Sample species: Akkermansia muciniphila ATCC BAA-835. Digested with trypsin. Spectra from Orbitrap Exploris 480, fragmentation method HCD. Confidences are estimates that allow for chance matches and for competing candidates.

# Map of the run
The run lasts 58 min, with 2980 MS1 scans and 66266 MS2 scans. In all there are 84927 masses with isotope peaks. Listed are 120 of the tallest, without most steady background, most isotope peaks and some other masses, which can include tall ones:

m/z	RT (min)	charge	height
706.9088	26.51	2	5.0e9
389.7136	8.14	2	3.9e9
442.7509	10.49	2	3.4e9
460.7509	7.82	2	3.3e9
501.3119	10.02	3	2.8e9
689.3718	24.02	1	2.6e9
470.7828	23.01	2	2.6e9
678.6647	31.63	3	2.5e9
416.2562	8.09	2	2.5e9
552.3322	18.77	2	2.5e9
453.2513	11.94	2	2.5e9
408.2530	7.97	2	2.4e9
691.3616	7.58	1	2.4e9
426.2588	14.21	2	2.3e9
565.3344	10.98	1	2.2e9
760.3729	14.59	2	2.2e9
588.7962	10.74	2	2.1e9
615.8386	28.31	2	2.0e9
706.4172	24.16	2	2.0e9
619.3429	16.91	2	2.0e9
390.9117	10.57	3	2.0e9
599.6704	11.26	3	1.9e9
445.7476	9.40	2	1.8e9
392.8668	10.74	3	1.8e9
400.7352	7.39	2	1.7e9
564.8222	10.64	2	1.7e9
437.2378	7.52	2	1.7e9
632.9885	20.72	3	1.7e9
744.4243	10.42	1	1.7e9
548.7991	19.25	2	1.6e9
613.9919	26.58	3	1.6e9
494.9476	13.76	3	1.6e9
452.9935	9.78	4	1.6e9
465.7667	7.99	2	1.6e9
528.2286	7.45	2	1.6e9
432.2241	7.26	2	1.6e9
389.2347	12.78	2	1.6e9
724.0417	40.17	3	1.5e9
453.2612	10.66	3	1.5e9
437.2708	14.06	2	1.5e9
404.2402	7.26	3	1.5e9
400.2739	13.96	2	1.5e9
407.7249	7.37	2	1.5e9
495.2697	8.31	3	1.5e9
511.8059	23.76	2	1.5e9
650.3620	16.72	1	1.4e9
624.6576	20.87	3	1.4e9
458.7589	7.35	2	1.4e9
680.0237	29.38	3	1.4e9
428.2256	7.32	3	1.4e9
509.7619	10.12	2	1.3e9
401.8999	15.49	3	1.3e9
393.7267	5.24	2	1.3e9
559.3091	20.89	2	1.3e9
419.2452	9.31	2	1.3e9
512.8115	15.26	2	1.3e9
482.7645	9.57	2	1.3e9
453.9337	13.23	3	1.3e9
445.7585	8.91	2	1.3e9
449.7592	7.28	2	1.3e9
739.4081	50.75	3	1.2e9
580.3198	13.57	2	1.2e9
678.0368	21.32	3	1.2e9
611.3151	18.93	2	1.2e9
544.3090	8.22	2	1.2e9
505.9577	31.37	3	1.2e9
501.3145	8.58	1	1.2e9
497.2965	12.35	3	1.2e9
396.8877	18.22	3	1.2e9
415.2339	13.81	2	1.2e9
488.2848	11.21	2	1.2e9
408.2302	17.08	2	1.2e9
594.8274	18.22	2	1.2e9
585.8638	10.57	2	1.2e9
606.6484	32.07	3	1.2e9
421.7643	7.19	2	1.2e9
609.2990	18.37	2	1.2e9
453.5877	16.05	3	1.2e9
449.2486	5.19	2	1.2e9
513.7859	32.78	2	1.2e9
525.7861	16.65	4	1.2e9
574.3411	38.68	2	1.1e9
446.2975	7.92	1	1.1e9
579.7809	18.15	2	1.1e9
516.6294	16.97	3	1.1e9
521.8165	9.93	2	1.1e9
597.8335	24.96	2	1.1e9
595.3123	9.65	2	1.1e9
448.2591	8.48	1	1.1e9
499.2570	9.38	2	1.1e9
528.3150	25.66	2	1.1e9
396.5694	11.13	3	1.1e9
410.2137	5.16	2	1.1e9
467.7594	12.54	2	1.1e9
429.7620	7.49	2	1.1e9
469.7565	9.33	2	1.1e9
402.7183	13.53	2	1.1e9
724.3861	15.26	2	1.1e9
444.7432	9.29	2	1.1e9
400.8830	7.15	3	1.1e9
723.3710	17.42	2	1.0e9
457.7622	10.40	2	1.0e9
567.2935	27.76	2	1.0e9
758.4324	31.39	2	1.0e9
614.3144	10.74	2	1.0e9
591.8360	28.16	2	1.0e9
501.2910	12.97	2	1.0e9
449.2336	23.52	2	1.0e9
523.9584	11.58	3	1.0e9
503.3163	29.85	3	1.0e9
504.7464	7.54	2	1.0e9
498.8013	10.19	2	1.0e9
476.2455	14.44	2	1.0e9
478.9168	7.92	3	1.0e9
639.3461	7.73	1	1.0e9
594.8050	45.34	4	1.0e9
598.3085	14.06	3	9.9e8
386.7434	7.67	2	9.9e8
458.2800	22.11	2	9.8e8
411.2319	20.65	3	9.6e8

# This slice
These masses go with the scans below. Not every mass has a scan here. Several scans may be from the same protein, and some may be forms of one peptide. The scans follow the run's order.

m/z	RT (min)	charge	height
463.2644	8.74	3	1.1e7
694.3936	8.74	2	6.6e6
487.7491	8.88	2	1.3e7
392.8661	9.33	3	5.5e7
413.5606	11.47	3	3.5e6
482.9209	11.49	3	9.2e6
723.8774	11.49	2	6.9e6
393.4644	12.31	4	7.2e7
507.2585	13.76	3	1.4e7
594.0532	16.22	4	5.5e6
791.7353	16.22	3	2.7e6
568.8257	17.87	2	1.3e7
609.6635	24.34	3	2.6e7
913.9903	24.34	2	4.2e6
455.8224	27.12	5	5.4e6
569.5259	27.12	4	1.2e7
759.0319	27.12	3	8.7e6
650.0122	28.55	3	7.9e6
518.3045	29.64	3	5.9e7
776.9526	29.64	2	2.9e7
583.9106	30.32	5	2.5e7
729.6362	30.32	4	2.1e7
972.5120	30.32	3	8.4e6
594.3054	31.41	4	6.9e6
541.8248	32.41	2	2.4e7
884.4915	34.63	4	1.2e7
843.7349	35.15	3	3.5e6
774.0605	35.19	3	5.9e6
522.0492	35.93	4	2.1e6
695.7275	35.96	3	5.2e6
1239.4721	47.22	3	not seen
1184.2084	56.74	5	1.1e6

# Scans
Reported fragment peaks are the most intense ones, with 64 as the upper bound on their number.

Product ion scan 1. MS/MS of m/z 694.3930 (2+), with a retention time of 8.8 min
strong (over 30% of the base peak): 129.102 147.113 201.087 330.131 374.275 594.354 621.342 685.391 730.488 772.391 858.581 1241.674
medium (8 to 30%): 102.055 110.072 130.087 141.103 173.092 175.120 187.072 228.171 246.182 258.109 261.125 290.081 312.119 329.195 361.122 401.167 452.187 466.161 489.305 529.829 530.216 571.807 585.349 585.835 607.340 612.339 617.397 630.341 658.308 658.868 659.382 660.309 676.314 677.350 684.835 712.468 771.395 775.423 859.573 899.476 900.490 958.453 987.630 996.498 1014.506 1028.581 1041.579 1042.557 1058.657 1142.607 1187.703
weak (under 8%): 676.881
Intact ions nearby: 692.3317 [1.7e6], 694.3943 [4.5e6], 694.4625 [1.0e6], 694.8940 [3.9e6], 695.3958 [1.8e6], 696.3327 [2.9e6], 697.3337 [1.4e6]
Best hit: AEEAEKLKDKVK
ID confidence: confident
Ions assigned: 685.39 precursor-H2O++; 621.34 b11++; 129.10 y1-H2O; 594.35 y10++; 201.09 b2; 147.11 y1; 374.28 y3; 1241.67 b11; 330.13 b3; 858.58 y7; 730.49 y6; 612.34 b11-H2O++; 617.40 y5; 173.09 a2; 1014.51 b9; 246.18 y2; 529.83 y9++; 987.63 y8; 771.40 b7; 1142.61 b10; 571.81 b10++; 489.31 y4; 1058.66 y9; 585.35 y10-H2O++; 1187.70 y10; 530.22 b5; 401.17 b4; 712.47 y6-H2O; 130.09 y1-NH3; 658.87 y11++; 228.17 y2-H2O; 658.31 b6; 585.84 y10-NH3++; 996.50 b9-H2O; 312.12 b3-H2O; 102.06 imm E; 899.48 b8

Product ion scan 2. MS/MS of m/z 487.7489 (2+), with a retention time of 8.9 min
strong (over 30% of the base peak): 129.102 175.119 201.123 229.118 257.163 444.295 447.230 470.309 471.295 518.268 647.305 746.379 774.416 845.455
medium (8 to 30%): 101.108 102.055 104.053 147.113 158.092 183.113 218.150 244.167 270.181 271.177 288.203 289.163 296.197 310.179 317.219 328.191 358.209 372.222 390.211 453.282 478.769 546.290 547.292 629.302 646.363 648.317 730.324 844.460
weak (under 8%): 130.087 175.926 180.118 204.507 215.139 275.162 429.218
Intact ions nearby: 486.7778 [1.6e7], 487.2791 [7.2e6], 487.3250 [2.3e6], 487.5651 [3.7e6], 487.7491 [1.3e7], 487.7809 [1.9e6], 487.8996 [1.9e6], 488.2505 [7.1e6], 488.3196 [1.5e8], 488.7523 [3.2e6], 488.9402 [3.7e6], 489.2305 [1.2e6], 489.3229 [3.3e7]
Best hit: EVVEAGTGGR
ID confidence: confident
Ions assigned: 175.12 y1; 518.27 y6; 746.38 y8; 201.12 a2; 647.31 y7; 845.46 y9; 229.12 b2; 447.23 y5; 310.18 b3-H2O; 158.09 y1-NH3; 629.30 y7-H2O; 102.06 a1; 390.21 y4; 289.16 y3; 328.19 b3; 429.22 y5-H2O

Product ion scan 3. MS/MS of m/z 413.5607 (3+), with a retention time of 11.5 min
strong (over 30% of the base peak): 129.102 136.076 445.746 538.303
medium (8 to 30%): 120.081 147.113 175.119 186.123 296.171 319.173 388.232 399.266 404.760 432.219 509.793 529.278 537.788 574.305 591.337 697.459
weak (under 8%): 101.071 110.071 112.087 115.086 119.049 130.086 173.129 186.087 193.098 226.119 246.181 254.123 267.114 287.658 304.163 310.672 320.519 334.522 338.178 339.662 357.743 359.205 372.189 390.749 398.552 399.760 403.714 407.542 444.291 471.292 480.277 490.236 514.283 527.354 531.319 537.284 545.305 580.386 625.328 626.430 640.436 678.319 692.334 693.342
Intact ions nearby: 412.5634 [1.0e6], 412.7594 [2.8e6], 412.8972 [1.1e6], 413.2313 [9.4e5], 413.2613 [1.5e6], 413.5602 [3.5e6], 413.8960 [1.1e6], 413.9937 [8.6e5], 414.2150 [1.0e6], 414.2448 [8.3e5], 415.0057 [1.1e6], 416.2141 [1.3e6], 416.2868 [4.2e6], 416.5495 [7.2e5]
Best hit: YGKDAIPYRR
ID confidence: confident
Ions assigned: 136.08 imm Y; 538.30 y9++; 445.75 y7++; 388.23 y6++; 175.12 y1; 509.79 y8++; 574.31 y4-NH3; 591.34 y4; 296.17 y4++; 186.12 GK internal; 359.21 y9+++; 372.19 GKDA internal; 193.10 a2; 287.66 y4-NH3++; 112.09 imm R-NH3

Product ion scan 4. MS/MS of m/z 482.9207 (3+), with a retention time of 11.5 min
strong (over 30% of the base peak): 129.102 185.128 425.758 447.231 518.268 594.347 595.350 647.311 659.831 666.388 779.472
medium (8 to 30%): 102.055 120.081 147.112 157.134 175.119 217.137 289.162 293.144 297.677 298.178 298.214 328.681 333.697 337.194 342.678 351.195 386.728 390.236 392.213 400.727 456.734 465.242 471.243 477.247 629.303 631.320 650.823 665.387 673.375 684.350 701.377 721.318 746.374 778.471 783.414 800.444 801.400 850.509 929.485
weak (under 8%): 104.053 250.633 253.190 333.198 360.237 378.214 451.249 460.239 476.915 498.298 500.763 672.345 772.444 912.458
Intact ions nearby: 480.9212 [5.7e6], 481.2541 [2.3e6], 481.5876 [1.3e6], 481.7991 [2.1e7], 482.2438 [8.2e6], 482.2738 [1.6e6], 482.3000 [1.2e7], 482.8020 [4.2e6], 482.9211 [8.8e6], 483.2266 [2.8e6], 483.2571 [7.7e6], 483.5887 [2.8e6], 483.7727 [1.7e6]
Compared with scan 2, this peptide measures about 472.26 Da heavier. The peaks in common include scan 2's y1, y3, y5, y6, y7 and y8. Moved by the same mass: scan 2's b2 to 701.38 (b6 here), b3 to 800.44 (b7 here).
Best hit: KGMREVVEAGTGGR
ID confidence: confident
Ions assigned: 659.83 y13++; 447.23 y5; 518.27 y6; 647.31 y7; 477.25 precursor-NH3+++; 351.20 b6++; 175.12 y1; 701.38 b6; 289.16 y3; 684.35 b6-NH3; 465.24 b8++; 400.73 b7++; 650.82 y13-H2O++; 629.30 y7-H2O; 342.68 b6-NH3++; 456.73 b8-NH3++; 800.44 b7; 929.49 b8; 631.32 y12++; 746.37 y8; 293.14 b5-NH3++; 102.06 imm E; 392.21 b7-NH3++; 783.41 b7-NH3; 500.76 b9++; 250.63 y6-H2O++; 476.92 precursor-H2O+++; 104.05 imm M; 912.46 b8-NH3

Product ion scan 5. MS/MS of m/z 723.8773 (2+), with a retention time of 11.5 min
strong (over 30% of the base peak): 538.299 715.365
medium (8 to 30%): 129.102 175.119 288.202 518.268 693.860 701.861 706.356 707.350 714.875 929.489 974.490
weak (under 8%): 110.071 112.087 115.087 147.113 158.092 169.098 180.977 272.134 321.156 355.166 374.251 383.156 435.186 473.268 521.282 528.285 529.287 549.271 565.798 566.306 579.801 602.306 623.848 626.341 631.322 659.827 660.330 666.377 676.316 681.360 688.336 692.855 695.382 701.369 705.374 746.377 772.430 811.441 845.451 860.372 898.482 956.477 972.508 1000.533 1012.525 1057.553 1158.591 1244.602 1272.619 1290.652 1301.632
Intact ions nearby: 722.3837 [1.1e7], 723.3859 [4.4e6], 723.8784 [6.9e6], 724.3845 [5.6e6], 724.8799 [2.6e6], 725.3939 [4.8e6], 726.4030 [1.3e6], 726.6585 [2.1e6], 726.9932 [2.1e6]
The same neutral mass as scan 4, in a different charge state and at about the same time. The peaks in common include that scan's b6, b8, y1, y6, y8, y12++ and y13++.
Best hit: KGMREVVEAGTGGR
ID confidence: confident
Ions assigned: 715.37 precursor-NH3++; 714.88 precursor-H2O++; 175.12 y1; 518.27 y6; 929.49 b8; 974.49 y10; 845.45 y9; 473.27 b4; 1272.62 b13; 701.37 b6; 746.38 y8; 660.33 y13++ iso1; 1301.63 y13-NH3; 1000.53 b9; 112.09 imm R-NH3; 158.09 y1-NH3; 659.83 y13++; 565.80 y11++; 1057.55 b10; 631.32 y12++; 1158.59 b11; 579.80 b11++; 1244.60 y12-NH3; 272.13 y3-NH3; 956.48 y10-H2O; 602.31 b5; 169.10 b2-NH3

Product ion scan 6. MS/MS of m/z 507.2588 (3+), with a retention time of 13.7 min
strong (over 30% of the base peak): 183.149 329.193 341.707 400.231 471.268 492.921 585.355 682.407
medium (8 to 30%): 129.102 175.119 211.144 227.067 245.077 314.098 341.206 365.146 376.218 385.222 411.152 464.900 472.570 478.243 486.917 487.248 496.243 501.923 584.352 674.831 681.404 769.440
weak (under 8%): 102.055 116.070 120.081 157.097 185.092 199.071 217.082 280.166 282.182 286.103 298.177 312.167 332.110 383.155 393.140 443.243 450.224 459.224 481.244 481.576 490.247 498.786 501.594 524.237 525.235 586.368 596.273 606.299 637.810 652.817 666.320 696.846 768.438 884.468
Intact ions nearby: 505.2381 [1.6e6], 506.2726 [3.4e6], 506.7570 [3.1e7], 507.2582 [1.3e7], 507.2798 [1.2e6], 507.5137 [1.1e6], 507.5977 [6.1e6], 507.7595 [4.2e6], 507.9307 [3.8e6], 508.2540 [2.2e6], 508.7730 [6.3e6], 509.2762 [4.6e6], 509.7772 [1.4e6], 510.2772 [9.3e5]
Best hit: not identified

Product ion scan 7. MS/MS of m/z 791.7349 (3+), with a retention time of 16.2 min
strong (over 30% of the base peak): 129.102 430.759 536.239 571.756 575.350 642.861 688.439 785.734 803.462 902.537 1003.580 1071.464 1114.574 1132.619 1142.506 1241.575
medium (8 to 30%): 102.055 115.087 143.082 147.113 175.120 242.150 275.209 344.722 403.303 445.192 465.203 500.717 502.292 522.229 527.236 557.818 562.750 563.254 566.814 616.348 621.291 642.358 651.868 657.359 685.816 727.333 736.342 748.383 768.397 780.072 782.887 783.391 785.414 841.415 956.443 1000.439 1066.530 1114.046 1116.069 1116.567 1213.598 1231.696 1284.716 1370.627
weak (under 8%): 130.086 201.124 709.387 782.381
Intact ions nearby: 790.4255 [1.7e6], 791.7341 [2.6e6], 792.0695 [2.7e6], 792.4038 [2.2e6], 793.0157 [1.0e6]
Best hit: AAVEQRGEDDAVETVDLGDKKK
ID confidence: confident
Ions assigned: 1142.51 b11; 803.46 y7; 571.76 b11++; 1132.62 y10; 536.24 b10++; 1003.58 y9; 785.73 precursor-H2O+++; 642.86 y12-H2O++; 1241.58 b12; 902.54 y8; 688.44 y6; 129.10 y1-H2O; 1071.46 b10; 575.35 y5; 403.30 y3; 566.81 y10++; 502.29 y9++; 685.82 b13++; 147.11 y1; 621.29 b12++; 956.44 b9; 1066.53 y19++; 1370.63 b13; 344.72 y6++; 1116.57 y20++ iso1; 1231.70 y11; 727.33 b14-H2O++; 616.35 y11++; 102.06 imm E; 143.08 b2; 242.15 b3; 841.42 b8; 563.25 b11-H2O++ iso1; 1114.05 b21++; 562.75 b11-H2O++; 275.21 y2; 736.34 b14++; 527.24 b10-H2O++; 651.87 y12++; 1284.72 y12-H2O; 445.19 ETVD internal; 1116.07 y20++; 115.09 a2; 709.39 y13++; 201.12 TV internal; 130.09 y1-NH3

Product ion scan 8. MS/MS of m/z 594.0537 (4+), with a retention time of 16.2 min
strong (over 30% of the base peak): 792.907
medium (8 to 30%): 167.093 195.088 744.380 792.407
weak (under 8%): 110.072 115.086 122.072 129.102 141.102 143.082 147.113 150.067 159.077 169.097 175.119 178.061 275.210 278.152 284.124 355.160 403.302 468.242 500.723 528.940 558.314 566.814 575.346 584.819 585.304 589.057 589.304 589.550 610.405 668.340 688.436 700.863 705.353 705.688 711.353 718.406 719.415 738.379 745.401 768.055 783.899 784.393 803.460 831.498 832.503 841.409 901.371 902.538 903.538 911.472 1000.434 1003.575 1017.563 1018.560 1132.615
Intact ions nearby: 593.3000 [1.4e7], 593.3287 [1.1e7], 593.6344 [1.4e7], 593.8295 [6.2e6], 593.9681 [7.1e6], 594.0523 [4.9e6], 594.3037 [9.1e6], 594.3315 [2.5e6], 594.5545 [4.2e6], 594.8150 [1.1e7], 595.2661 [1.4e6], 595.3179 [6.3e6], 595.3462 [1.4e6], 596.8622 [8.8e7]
Same neutral mass as scan 7, in a different charge state and at about the same time. The peaks in common include that scan's y3, y5, y6, y7, y8, y9, y10 and y10++.
Best hit: AAVEQRGEDDAVETVDLGDKKK
ID confidence: confident
Ions assigned: 744.38 y20+++; 711.35 y19+++; 115.09 a2; 803.46 y7; 143.08 b2; 129.10 y1-H2O; 147.11 y1; 1132.62 y10; 1003.58 y9; 902.54 y8; 668.34 y18+++; 566.81 y10++; 688.44 y6; 700.86 y13-NH3++; 575.35 y5; 768.06 y21+++; 275.21 y2; 841.41 b8; 403.30 y3; 589.55 precursor-H2O++++

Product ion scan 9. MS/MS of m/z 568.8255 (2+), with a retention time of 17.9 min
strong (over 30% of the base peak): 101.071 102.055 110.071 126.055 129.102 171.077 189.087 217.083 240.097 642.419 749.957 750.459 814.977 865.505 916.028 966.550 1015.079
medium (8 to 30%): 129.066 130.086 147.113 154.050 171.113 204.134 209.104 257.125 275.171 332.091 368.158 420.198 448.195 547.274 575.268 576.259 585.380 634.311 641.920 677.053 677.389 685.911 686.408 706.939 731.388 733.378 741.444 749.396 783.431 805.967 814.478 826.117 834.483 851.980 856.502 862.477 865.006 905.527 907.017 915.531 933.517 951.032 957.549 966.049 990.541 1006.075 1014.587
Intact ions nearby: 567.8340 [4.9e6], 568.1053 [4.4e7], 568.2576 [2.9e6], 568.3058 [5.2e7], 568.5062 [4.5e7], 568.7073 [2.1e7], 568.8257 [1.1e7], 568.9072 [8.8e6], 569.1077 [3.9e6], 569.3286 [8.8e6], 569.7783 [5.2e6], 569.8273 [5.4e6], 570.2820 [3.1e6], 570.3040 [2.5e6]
Best hit: ARLSYASIAGK
ID confidence: probable
Ions assigned: 129.10 y1-H2O; 933.52 b9; 749.40 b7; 204.13 y2; 275.17 y3; 147.11 y1; 862.48 b8; 834.48 a8; 130.09 y1-NH3; 990.54 b10; 731.39 b7-H2O

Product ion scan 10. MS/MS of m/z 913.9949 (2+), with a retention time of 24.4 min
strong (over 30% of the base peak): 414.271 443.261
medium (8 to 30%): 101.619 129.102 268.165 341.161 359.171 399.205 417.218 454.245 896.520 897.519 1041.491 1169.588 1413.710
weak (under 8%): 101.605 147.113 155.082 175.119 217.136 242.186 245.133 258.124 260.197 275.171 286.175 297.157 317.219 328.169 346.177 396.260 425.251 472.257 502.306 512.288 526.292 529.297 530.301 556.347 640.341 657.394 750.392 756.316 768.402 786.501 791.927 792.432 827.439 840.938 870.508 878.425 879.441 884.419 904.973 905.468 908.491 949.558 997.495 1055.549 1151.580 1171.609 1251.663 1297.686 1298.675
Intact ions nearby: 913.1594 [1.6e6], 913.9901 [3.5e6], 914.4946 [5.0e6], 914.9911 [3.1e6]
Best hit: MLTALKKYGYEDPGLK
ID confidence: confident
Ions assigned: 414.27 y4; 1413.71 b12; 1169.59 y10; 129.10 y1-H2O; 1041.49 y9; 417.22 b4; 399.21 b4-H2O; 268.17 PGL internal; 1298.68 b11; 1297.69 y11; 217.14 a2; 878.43 y8; 530.30 b5; 949.56 b8; 786.50 b7; 905.47 precursor-NH3++; 245.13 b2; 792.43 y14++ iso1; 346.18 b3; 286.18 LTA internal; 328.17 b3-H2O; 791.93 y14++; 502.31 a5; 242.19 y2-H2O; 529.30 y5; 147.11 y1; 317.22 y3; 260.20 y2; 155.08 PG internal; 512.29 b5-H2O; 1151.58 y10-H2O; 840.94 b15++; 396.26 y4-H2O

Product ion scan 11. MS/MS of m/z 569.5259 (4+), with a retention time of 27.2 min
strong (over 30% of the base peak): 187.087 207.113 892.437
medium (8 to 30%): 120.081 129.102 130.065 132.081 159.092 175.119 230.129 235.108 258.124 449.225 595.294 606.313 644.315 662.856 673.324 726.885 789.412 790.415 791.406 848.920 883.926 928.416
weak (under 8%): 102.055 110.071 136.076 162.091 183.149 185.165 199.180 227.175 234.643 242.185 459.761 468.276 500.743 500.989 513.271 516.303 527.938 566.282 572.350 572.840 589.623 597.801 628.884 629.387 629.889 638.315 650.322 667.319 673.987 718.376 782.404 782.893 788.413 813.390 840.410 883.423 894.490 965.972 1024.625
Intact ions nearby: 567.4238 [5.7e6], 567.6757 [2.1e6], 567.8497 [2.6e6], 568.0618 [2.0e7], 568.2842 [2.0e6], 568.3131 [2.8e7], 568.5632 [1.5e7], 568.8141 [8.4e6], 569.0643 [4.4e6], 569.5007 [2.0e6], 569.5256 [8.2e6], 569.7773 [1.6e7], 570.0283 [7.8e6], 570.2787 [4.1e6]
Best hit: AWSFSDEQLWKHYEHRR
ID confidence: confident
Ions assigned: 892.44 y13++; 207.11 SF-CO internal; 791.41 y11++; 230.13 a2; 848.92 y12++; 120.08 imm F; 258.12 b2; 726.89 y10++; 606.31 y8++; 595.29 y13+++; 662.86 y9++; 883.93 y13-NH3++; 644.32 y14+++; 235.11 SF internal; 175.12 y1; 159.09 imm W; 673.32 y15+++; 449.23 y6++; 513.27 y7++; 883.42 y13-H2O++; 102.06 imm E; 782.40 y11-H2O++; 718.38 y10-NH3++; 965.97 y14++; 136.08 imm Y; 566.28 y12+++; 840.41 y12-NH3++; 782.89 y11-NH3++; 110.07 imm H; 597.80 y8-NH3++; 234.64 y3++; 468.28 y3; 527.94 y11+++

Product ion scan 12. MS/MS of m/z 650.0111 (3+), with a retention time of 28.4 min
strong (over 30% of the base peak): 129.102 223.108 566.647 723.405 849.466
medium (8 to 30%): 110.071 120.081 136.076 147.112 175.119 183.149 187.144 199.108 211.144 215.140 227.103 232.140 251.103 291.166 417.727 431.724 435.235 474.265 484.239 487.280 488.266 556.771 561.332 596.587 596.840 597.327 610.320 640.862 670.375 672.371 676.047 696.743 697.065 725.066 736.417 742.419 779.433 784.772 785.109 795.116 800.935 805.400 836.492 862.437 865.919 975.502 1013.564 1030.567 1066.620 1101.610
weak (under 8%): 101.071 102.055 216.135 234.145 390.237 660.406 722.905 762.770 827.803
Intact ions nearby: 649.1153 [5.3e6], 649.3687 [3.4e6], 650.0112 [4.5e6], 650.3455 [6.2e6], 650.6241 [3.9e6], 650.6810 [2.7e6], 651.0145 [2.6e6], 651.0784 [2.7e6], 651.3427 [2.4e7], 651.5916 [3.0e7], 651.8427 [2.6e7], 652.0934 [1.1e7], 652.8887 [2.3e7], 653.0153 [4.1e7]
Best hit: SYPEKEIAGHIIGYVGSK
ID confidence: confident
Ions assigned: 223.11 a2; 566.65 y16+++; 723.41 y7; 849.47 y16++; 129.10 y1-H2O; 610.32 y6; 736.42 y14++; 110.07 imm H; 836.49 y8; 291.17 y3; 800.94 y15++; 136.08 imm Y; 251.10 b2; 484.24 PEKE internal; 1101.61 y11; 556.77 b10++; 1030.57 y10; 147.11 y1; 672.37 y13++; 487.28 y9++; 597.33 PEKEI internal; 390.24 y4; 216.14 y2-H2O; 102.06 imm E; 234.15 y2

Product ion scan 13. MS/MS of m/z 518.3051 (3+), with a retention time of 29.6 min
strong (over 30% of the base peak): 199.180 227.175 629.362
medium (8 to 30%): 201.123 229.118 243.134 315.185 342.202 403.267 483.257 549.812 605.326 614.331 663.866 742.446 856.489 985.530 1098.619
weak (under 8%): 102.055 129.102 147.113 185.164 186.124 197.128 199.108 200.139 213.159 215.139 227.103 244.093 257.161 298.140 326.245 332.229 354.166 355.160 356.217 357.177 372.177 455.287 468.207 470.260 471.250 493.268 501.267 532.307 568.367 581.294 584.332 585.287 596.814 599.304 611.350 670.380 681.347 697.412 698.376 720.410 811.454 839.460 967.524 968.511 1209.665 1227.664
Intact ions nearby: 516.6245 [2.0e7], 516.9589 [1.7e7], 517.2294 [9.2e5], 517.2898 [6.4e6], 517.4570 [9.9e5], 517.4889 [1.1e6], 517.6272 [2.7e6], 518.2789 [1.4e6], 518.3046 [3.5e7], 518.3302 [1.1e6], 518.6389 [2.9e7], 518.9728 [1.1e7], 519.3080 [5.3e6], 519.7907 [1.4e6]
Best hit: LLVELENLPEAGKK
ID confidence: confident
Ions assigned: 629.36 y6; 199.18 a2; 227.18 b2; 229.12 VE internal; 856.49 y8; 985.53 y9; 663.87 y12++; 1098.62 y10; 315.19 y6++; 403.27 y4; 201.12 VE-CO internal; 549.81 y10++; 483.26 PEAGK internal; 742.45 y7; 614.33 y11++; 342.20 LVE internal; 605.33 y11-H2O++; 243.13 EL internal; 532.31 y5; 129.10 y1-H2O; 455.29 b4; 357.18 LEN internal; 811.45 b7; 1227.66 y11; 185.16 LV-CO internal; 215.14 EL-CO internal; 720.41 y13++; 102.06 imm E; 697.41 b6; 332.23 y3; 147.11 y1; 213.16 LV internal; 493.27 y9++; 568.37 b5; 298.14 PEA internal; 244.09 EN internal; 611.35 y6-H2O; 227.10 PE internal; 968.51 y9-NH3; 839.46 y8-NH3; 257.16 AGK internal; 470.26 LENL internal; 326.25 b3; 967.52 y9-H2O; 355.16 PEAG internal; 372.18 ELE internal; 186.12 GK internal; 354.17 ELE-H2O internal; 199.11 PE-CO internal

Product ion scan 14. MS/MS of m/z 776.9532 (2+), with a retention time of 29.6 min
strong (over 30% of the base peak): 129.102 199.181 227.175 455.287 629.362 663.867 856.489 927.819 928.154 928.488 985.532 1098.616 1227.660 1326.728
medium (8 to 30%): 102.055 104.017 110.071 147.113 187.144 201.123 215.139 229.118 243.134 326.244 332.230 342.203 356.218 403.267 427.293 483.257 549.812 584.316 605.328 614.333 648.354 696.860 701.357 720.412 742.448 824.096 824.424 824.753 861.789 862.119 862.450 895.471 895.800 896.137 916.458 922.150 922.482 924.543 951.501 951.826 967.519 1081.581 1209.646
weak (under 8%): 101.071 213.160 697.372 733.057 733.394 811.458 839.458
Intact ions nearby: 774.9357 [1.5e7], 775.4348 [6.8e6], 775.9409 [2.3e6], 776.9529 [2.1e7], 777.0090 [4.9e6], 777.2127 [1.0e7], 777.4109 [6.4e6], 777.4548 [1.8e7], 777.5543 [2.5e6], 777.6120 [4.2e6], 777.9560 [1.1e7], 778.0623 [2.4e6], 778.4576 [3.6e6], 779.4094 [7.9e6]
Same neutral mass as scan 13, at another charge and at about the same time. The peaks in common include that scan's y8, y9, y10, y10++, y11, y11++, y12++ and y13++.
Best hit: LLVELENLPEAGKK
ID confidence: confident
Ions assigned: 227.18 b2; 629.36 y6; 985.53 y9; 1227.66 y11; 1098.62 y10; 199.18 a2; 856.49 y8; 1326.73 y12; 129.10 y1-H2O; 663.87 y12++; 455.29 b4; 229.12 VE internal; 326.24 b3; 742.45 y7; 342.20 LVE internal; 483.26 PEAGK internal; 403.27 y4; 614.33 y11++; 1209.65 y11-H2O; 549.81 y10++; 720.41 y13++; 924.54 b8; 147.11 y1; 102.06 imm E; 215.14 EL-CO internal; 332.23 y3; 967.52 y9-H2O; 201.12 VE-CO internal; 243.13 EL internal; 605.33 y11-H2O++; 427.29 a4; 1081.58 y10-NH3; 811.46 b7; 213.16 LV internal; 839.46 y8-NH3

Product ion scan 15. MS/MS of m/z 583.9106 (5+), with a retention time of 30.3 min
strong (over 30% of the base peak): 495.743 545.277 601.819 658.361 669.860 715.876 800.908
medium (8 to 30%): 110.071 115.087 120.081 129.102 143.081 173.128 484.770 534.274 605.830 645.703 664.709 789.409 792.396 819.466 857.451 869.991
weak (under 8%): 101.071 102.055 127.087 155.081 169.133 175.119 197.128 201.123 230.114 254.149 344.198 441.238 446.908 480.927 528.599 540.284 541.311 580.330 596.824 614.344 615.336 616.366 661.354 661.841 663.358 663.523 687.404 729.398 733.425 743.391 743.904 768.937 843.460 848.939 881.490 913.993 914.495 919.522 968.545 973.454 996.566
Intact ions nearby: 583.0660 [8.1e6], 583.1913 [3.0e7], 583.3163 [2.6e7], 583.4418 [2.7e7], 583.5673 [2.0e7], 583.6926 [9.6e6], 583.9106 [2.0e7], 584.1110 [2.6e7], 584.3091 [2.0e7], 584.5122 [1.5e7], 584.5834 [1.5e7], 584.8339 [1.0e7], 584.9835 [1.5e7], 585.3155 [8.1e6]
Best hit: SRPVRKEDLEQFDLIVGMDRENLR
ID confidence: probable
Ions assigned: 545.28 y9++; 800.91 b13++; 601.82 y10++; 495.74 y8++; 658.36 y11++; 669.86 b11++; 715.88 y12++; 857.45 b14++; 605.83 b10++; 120.08 imm F; 534.27 b13+++; 789.41 y13++; 792.40 b13-NH3++; 484.77 b8++; 102.06 imm E; 344.20 y5++; 446.91 b11+++; 914.50 b15++ iso1; 743.39 b12++; 541.31 b9++; 848.94 b14-NH3++; 101.07 imm Q; 913.99 b15++; 175.12 y1; 973.45 y8-NH3; 169.13 PV-CO internal; 197.13 PV internal; 596.82 b10-H2O++
Probably co-isolated: AASIGPVTTATLKELGHAPSITAK, 4+, precursor 584.33. Ions: 143.08 b2; 230.11 b3; 616.37 y6; 687.40 y7; 881.49 y9

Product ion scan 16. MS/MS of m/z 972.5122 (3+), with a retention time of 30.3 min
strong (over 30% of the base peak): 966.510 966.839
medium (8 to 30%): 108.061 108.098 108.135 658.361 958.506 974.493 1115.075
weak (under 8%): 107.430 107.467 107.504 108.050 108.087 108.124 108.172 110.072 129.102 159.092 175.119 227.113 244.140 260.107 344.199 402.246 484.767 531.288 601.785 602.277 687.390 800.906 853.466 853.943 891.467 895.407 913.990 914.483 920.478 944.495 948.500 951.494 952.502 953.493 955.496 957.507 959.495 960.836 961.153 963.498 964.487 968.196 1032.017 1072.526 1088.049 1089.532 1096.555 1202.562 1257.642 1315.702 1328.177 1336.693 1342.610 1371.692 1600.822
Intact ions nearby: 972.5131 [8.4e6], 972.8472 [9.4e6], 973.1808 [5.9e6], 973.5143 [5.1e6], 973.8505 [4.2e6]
The same neutral mass as scan 15, at another charge and at about the same time. Shared peaks include scan 15's b8++, b13++, b15++, y1, y5++ and y11++.
Best hit: SRPVRKEDLEQFDLIVGMDRENLR
ID confidence: probable
Ions assigned: 966.84 precursor-NH3+++; 966.51 precursor-H2O+++; 658.36 y11++; 974.49 y16++; 1115.08 b19++; 800.91 b13++; 344.20 y5++; 687.39 y5; 175.12 y1; 1032.02 y17++; 1336.69 y22++; 244.14 b2; 484.77 b8++; 1600.82 b13; 891.47 y22+++; 227.11 b2-NH3; 1315.70 y11; 1328.18 y22-NH3++; 402.25 y3; 1257.64 b21++; 531.29 y4; 951.49 b8-NH3; 1072.53 y9-NH3; 913.99 b15++

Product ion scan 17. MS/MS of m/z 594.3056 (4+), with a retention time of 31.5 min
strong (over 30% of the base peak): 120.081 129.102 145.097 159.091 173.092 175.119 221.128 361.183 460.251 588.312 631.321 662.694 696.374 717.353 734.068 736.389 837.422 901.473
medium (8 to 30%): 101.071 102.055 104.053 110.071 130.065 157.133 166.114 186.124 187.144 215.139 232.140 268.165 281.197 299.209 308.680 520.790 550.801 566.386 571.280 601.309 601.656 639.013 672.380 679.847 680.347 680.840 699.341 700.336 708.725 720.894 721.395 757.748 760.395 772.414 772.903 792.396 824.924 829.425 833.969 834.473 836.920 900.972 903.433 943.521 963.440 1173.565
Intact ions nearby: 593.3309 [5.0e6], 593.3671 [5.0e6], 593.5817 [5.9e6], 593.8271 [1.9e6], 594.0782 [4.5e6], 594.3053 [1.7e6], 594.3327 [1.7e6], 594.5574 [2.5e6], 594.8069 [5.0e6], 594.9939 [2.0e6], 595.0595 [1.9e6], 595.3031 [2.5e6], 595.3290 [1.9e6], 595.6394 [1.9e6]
Best hit: GKLPTGPINHMDPLWEQVEGR
ID confidence: confident
Ions assigned: 159.09 imm W; 588.31 y5; 460.25 y4; 736.39 b14++; 717.35 y6; 361.18 y3; 631.32 b12++; 175.12 y1; 110.07 imm H; 186.12 b2; 104.05 imm M; 829.43 b15++; 680.35 b13++ iso1; 102.06 imm E; 679.85 b13++; 101.07 imm Q; 903.43 y7; 232.14 y2; 699.34 y6-H2O; 571.28 y5-NH3; 299.21 b3; 281.20 b3-H2O; 268.17 GPI internal

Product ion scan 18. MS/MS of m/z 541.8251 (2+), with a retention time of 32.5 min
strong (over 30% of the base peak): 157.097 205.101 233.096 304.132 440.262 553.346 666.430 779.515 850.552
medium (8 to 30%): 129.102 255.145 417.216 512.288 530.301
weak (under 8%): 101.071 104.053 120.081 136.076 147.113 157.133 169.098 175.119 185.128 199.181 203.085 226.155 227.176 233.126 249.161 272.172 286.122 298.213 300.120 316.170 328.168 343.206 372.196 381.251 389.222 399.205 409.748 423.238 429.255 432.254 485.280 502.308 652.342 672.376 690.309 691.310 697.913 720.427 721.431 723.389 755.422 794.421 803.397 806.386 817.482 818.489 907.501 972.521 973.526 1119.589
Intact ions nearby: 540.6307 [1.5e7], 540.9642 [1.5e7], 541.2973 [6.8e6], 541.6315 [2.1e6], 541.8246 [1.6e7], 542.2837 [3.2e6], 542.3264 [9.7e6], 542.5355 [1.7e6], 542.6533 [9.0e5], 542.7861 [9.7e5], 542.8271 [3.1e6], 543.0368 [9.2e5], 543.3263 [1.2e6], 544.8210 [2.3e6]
Best hit: TMALLIPAPR
ID confidence: confident
Ions assigned: 440.26 y4; 850.55 y8; 666.43 y6; 553.35 y5; 205.10 a2; 304.13 b3; 233.10 b2; 779.52 y7; 417.22 b4; 255.15 y2-NH3; 530.30 b5; 512.29 b5-H2O; 298.21 ALL internal; 389.22 a4; 185.13 AL internal; 423.24 y4-NH3; 272.17 y2; 316.17 MAL internal; 399.21 b4-H2O; 175.12 y1; 502.31 a5; 157.13 AL-CO internal; 104.05 imm M; 286.12 b3-H2O; 203.09 MA internal; 199.18 LL-CO internal; 429.26 MALL internal; 227.18 LL internal; 343.21 y3; 169.10 PA internal
Probably co-isolated: DFKPSDLPPYTLVK, 3+, precursor 540.63. Ions: 147.11 y1; 690.31 b6; 720.43 y6; 803.40 b7; 817.48 y7

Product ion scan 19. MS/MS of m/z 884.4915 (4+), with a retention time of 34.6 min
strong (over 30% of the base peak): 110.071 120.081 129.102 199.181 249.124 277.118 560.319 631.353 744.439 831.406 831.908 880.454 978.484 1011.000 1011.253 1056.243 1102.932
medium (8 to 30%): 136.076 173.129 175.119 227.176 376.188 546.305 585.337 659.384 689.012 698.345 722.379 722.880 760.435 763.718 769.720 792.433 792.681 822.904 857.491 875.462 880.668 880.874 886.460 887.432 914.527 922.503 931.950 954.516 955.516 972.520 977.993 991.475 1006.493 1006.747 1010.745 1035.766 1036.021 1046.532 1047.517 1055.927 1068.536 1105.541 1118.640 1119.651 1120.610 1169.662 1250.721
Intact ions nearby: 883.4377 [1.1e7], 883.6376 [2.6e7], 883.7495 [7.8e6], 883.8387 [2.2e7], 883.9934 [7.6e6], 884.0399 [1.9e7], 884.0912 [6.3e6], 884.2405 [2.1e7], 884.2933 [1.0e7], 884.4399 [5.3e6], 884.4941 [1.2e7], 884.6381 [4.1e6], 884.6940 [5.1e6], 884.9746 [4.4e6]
Best hit: not identified

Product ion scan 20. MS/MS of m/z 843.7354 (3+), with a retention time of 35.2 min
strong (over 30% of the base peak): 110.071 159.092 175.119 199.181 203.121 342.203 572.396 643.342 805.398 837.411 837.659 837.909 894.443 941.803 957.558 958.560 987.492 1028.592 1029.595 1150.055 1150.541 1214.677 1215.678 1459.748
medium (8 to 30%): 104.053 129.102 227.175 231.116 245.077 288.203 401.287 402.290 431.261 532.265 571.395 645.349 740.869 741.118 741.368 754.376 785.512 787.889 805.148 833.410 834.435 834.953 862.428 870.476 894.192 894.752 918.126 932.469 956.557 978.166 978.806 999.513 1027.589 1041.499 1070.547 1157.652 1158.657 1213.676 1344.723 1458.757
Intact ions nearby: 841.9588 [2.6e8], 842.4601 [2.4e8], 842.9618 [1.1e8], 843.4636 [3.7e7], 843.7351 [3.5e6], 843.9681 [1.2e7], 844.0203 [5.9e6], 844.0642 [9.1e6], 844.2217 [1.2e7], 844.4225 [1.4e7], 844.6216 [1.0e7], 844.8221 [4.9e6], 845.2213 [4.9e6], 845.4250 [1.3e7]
Best hit: MVAEQGLEHLVESDSAGMIGYHR
ID confidence: possible
Ions assigned: 110.07 imm H; 203.12 a2; 1150.06 y21++; 175.12 y1; 833.41 y7; 231.12 b2; 532.27 y4; 645.35 y5; 1041.50 y19-NH3++; 104.05 imm M
Probably co-isolated: MDQDRILYRGEAFTLTGNSLRQDAAHWAEVQPDGQVK, 5+, precursor 844.02. Ions: 431.26 y4; 643.34 y6; 870.48 y8; 999.51 y9; 1070.55 y10

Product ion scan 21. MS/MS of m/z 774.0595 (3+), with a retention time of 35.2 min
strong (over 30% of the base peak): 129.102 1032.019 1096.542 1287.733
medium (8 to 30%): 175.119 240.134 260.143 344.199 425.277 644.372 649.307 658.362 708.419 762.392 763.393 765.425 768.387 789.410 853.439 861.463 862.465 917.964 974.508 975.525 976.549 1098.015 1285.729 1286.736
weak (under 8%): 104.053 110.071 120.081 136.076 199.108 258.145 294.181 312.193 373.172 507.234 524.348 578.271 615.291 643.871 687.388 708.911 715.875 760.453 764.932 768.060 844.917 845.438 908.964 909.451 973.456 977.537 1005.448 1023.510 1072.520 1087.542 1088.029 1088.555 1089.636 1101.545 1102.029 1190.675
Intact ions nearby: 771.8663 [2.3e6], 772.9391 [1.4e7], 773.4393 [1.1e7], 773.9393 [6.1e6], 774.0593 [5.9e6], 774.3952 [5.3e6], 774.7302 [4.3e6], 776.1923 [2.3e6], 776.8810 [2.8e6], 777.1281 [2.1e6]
Against scan 16, this peptide measures about 595.36 Da lighter. Recurring here: scan 16's y1, y5, y5++, y11++, y16++ and y17++. Shifted by that mass: that scan's b13 to 1005.45 (b8 here).
Best hit: KEDLEQFDLIVGMDRENLR
ID confidence: confident
Ions assigned: 1032.02 y17++; 1096.54 y18++; 974.51 y16++; 658.36 y11++; 917.96 y15++; 768.39 precursor-NH3+++; 853.44 y14++; 789.41 y13++; 240.13 b2-H2O; 175.12 y1; 344.20 y5++; 373.17 b3; 1088.03 y18-NH3++; 973.46 y8-NH3; 715.88 y12++; 1072.52 y9-NH3; 120.08 imm F; 909.45 y15-NH3++; 768.06 precursor-H2O+++; 687.39 y5; 1005.45 b8; 1023.51 y17-NH3++; 258.15 b2; 908.96 y15-H2O++; 104.05 imm M
Probably co-isolated: MKPTLLVLAAGMGSR, 2+, precursor 772.94. Ions: 260.14 b2; 507.23 y5; 578.27 y6; 649.31 y7; 762.39 y8; 861.46 y9; 1285.73 y13

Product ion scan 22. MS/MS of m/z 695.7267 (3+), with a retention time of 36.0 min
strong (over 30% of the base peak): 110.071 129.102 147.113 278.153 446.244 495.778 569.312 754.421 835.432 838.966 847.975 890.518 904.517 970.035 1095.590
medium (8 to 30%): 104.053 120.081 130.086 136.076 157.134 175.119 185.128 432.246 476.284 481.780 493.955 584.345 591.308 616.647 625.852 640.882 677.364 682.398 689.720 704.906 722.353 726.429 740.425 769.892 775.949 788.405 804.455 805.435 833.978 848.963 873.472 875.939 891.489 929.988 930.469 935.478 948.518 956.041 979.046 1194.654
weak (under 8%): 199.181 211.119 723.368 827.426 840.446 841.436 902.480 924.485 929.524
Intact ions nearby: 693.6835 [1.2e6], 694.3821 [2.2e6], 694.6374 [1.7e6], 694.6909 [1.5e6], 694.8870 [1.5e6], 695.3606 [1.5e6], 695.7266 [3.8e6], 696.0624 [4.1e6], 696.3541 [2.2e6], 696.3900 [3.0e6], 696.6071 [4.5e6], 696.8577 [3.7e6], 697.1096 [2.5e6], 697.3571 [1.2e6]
Best hit: ARIPLRESMLLQAAGSIMK
ID confidence: confident
Ions assigned: 847.98 b16++; 129.10 y1-H2O; 904.52 b17++; 970.04 b18++; 278.15 y2; 838.97 b16-H2O++; 147.11 y1; 804.46 b15++; 740.43 b13++; 704.91 b12++; 104.05 imm M; 689.72 precursor-H2O+++; 130.09 y1-NH3; 775.95 b14++; 584.35 b10++; 640.88 b11++; 805.44 y8; 788.41 y8-NH3; 677.36 y7; 929.52 y17++; 211.12 b2-NH3

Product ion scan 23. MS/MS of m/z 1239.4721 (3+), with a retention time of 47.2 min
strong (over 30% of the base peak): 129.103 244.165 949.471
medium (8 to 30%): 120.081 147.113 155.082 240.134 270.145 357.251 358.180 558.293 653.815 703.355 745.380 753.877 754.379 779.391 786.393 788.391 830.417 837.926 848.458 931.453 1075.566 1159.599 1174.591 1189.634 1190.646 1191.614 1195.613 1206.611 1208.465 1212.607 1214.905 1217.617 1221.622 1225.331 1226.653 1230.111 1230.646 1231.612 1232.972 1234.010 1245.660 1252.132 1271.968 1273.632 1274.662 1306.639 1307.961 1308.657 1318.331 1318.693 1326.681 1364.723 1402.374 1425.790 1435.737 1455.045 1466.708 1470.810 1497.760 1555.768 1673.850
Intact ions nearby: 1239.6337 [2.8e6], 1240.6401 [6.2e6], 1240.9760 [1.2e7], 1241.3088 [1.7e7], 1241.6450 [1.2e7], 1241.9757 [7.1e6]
Best hit: unassigned

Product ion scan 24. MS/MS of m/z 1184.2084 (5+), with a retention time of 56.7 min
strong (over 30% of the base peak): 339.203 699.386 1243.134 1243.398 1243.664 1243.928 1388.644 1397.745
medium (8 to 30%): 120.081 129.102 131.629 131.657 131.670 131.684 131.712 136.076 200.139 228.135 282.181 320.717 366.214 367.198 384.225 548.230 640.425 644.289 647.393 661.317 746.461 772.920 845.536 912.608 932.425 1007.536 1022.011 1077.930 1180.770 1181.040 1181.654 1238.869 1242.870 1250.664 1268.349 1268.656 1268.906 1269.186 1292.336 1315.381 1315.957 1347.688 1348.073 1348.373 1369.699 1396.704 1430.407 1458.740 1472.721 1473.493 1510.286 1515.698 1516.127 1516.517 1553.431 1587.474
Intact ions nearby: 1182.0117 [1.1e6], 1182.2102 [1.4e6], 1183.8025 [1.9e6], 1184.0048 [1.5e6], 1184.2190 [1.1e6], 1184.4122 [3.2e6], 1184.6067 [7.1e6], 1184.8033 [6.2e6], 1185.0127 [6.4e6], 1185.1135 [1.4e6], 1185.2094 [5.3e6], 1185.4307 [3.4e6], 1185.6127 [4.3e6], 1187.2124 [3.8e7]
Best hit: none found

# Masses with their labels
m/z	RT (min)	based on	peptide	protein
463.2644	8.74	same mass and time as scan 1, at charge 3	AEEAEKLKDKVK	Peptidoglycan glycosyltransferase (B2UNY2)
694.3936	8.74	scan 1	AEEAEKLKDKVK	Peptidoglycan glycosyltransferase (B2UNY2)
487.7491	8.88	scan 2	EVVEAGTGGR	Peptidoglycan glycosyltransferase (B2UNY2)
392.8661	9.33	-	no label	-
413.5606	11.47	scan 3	YGKDAIPYRR	TPM domain-containing protein (B2UQW5)
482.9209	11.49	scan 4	KGMREVVEAGTGGR	Peptidoglycan glycosyltransferase (B2UNY2)
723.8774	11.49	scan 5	KGMREVVEAGTGGR	Peptidoglycan glycosyltransferase (B2UNY2)
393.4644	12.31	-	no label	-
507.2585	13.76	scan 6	no label	-
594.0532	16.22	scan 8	AAVEQRGEDDAVETVDLGDKKK	Peptidoglycan glycosyltransferase (B2UNY2)
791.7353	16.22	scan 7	AAVEQRGEDDAVETVDLGDKKK	Peptidoglycan glycosyltransferase (B2UNY2)
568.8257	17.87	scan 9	ARLSYASIAGK	Peptidoglycan glycosyltransferase (B2UNY2)
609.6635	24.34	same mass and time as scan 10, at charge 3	MLTALKKYGYEDPGLK	Protein tyrosine phosphatase (B2UQ37)
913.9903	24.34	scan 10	MLTALKKYGYEDPGLK	Protein tyrosine phosphatase (B2UQ37)
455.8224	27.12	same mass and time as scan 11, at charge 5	AWSFSDEQLWKHYEHRR	Peptidoglycan glycosyltransferase (B2UNY2)
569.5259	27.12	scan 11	AWSFSDEQLWKHYEHRR	Peptidoglycan glycosyltransferase (B2UNY2)
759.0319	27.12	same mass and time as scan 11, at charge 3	AWSFSDEQLWKHYEHRR	Peptidoglycan glycosyltransferase (B2UNY2)
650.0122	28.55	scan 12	SYPEKEIAGHIIGYVGSK	Peptidoglycan glycosyltransferase (B2UNY2)
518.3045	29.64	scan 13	LLVELENLPEAGKK	DUF177 domain-containing protein (B2UMG1)
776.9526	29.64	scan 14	LLVELENLPEAGKK	DUF177 domain-containing protein (B2UMG1)
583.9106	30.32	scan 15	SRPVRKEDLEQFDLIVGMDRENLR	Protein tyrosine phosphatase (B2UQ37)
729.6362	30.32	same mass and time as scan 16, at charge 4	SRPVRKEDLEQFDLIVGMDRENLR	Protein tyrosine phosphatase (B2UQ37)
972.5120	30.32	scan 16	SRPVRKEDLEQFDLIVGMDRENLR	Protein tyrosine phosphatase (B2UQ37)
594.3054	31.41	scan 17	GKLPTGPINHMDPLWEQVEGR	Peptidoglycan glycosyltransferase (B2UNY2)
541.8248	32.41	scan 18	TMALLIPAPR	Peptidoglycan glycosyltransferase (B2UNY2)
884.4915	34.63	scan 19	no label	-
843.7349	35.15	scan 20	MVAEQGLEHLVESDSAGMIGYHR (uncertain)	Protein tyrosine phosphatase (B2UQ37), if the peptide is right
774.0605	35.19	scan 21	KEDLEQFDLIVGMDRENLR	Protein tyrosine phosphatase (B2UQ37)
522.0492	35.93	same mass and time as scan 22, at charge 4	ARIPLRESMLLQAAGSIMK	TPM domain-containing protein (B2UQW5)
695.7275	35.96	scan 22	ARIPLRESMLLQAAGSIMK	TPM domain-containing protein (B2UQW5)
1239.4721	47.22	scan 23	no label	-
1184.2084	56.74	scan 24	no label	-

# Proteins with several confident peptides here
- Scans 1, 2, 4, 5, 7, 8, 9, 11, 12, 17 and 18: 9 peptides of Peptidoglycan glycosyltransferase (Amuc_0514, B2UNY2). These scans cover residues 44-65, 124-133, 186-202, 214-225, 239-277 and 587-611 of its 822 residues.
- Scans 3 and 22: 2 peptides of TPM domain-containing protein (Amuc_1024, B2UQW5). These scans cover residues 33-42 and 153-171 of its 206 residues.
- Scans 10, 15, 16 and 21: 3 peptides of Protein tyrosine phosphatase (Amuc_0736, B2UQ37). These scans cover residues 60-99 of its 164 residues. Scan 20 may belong here too.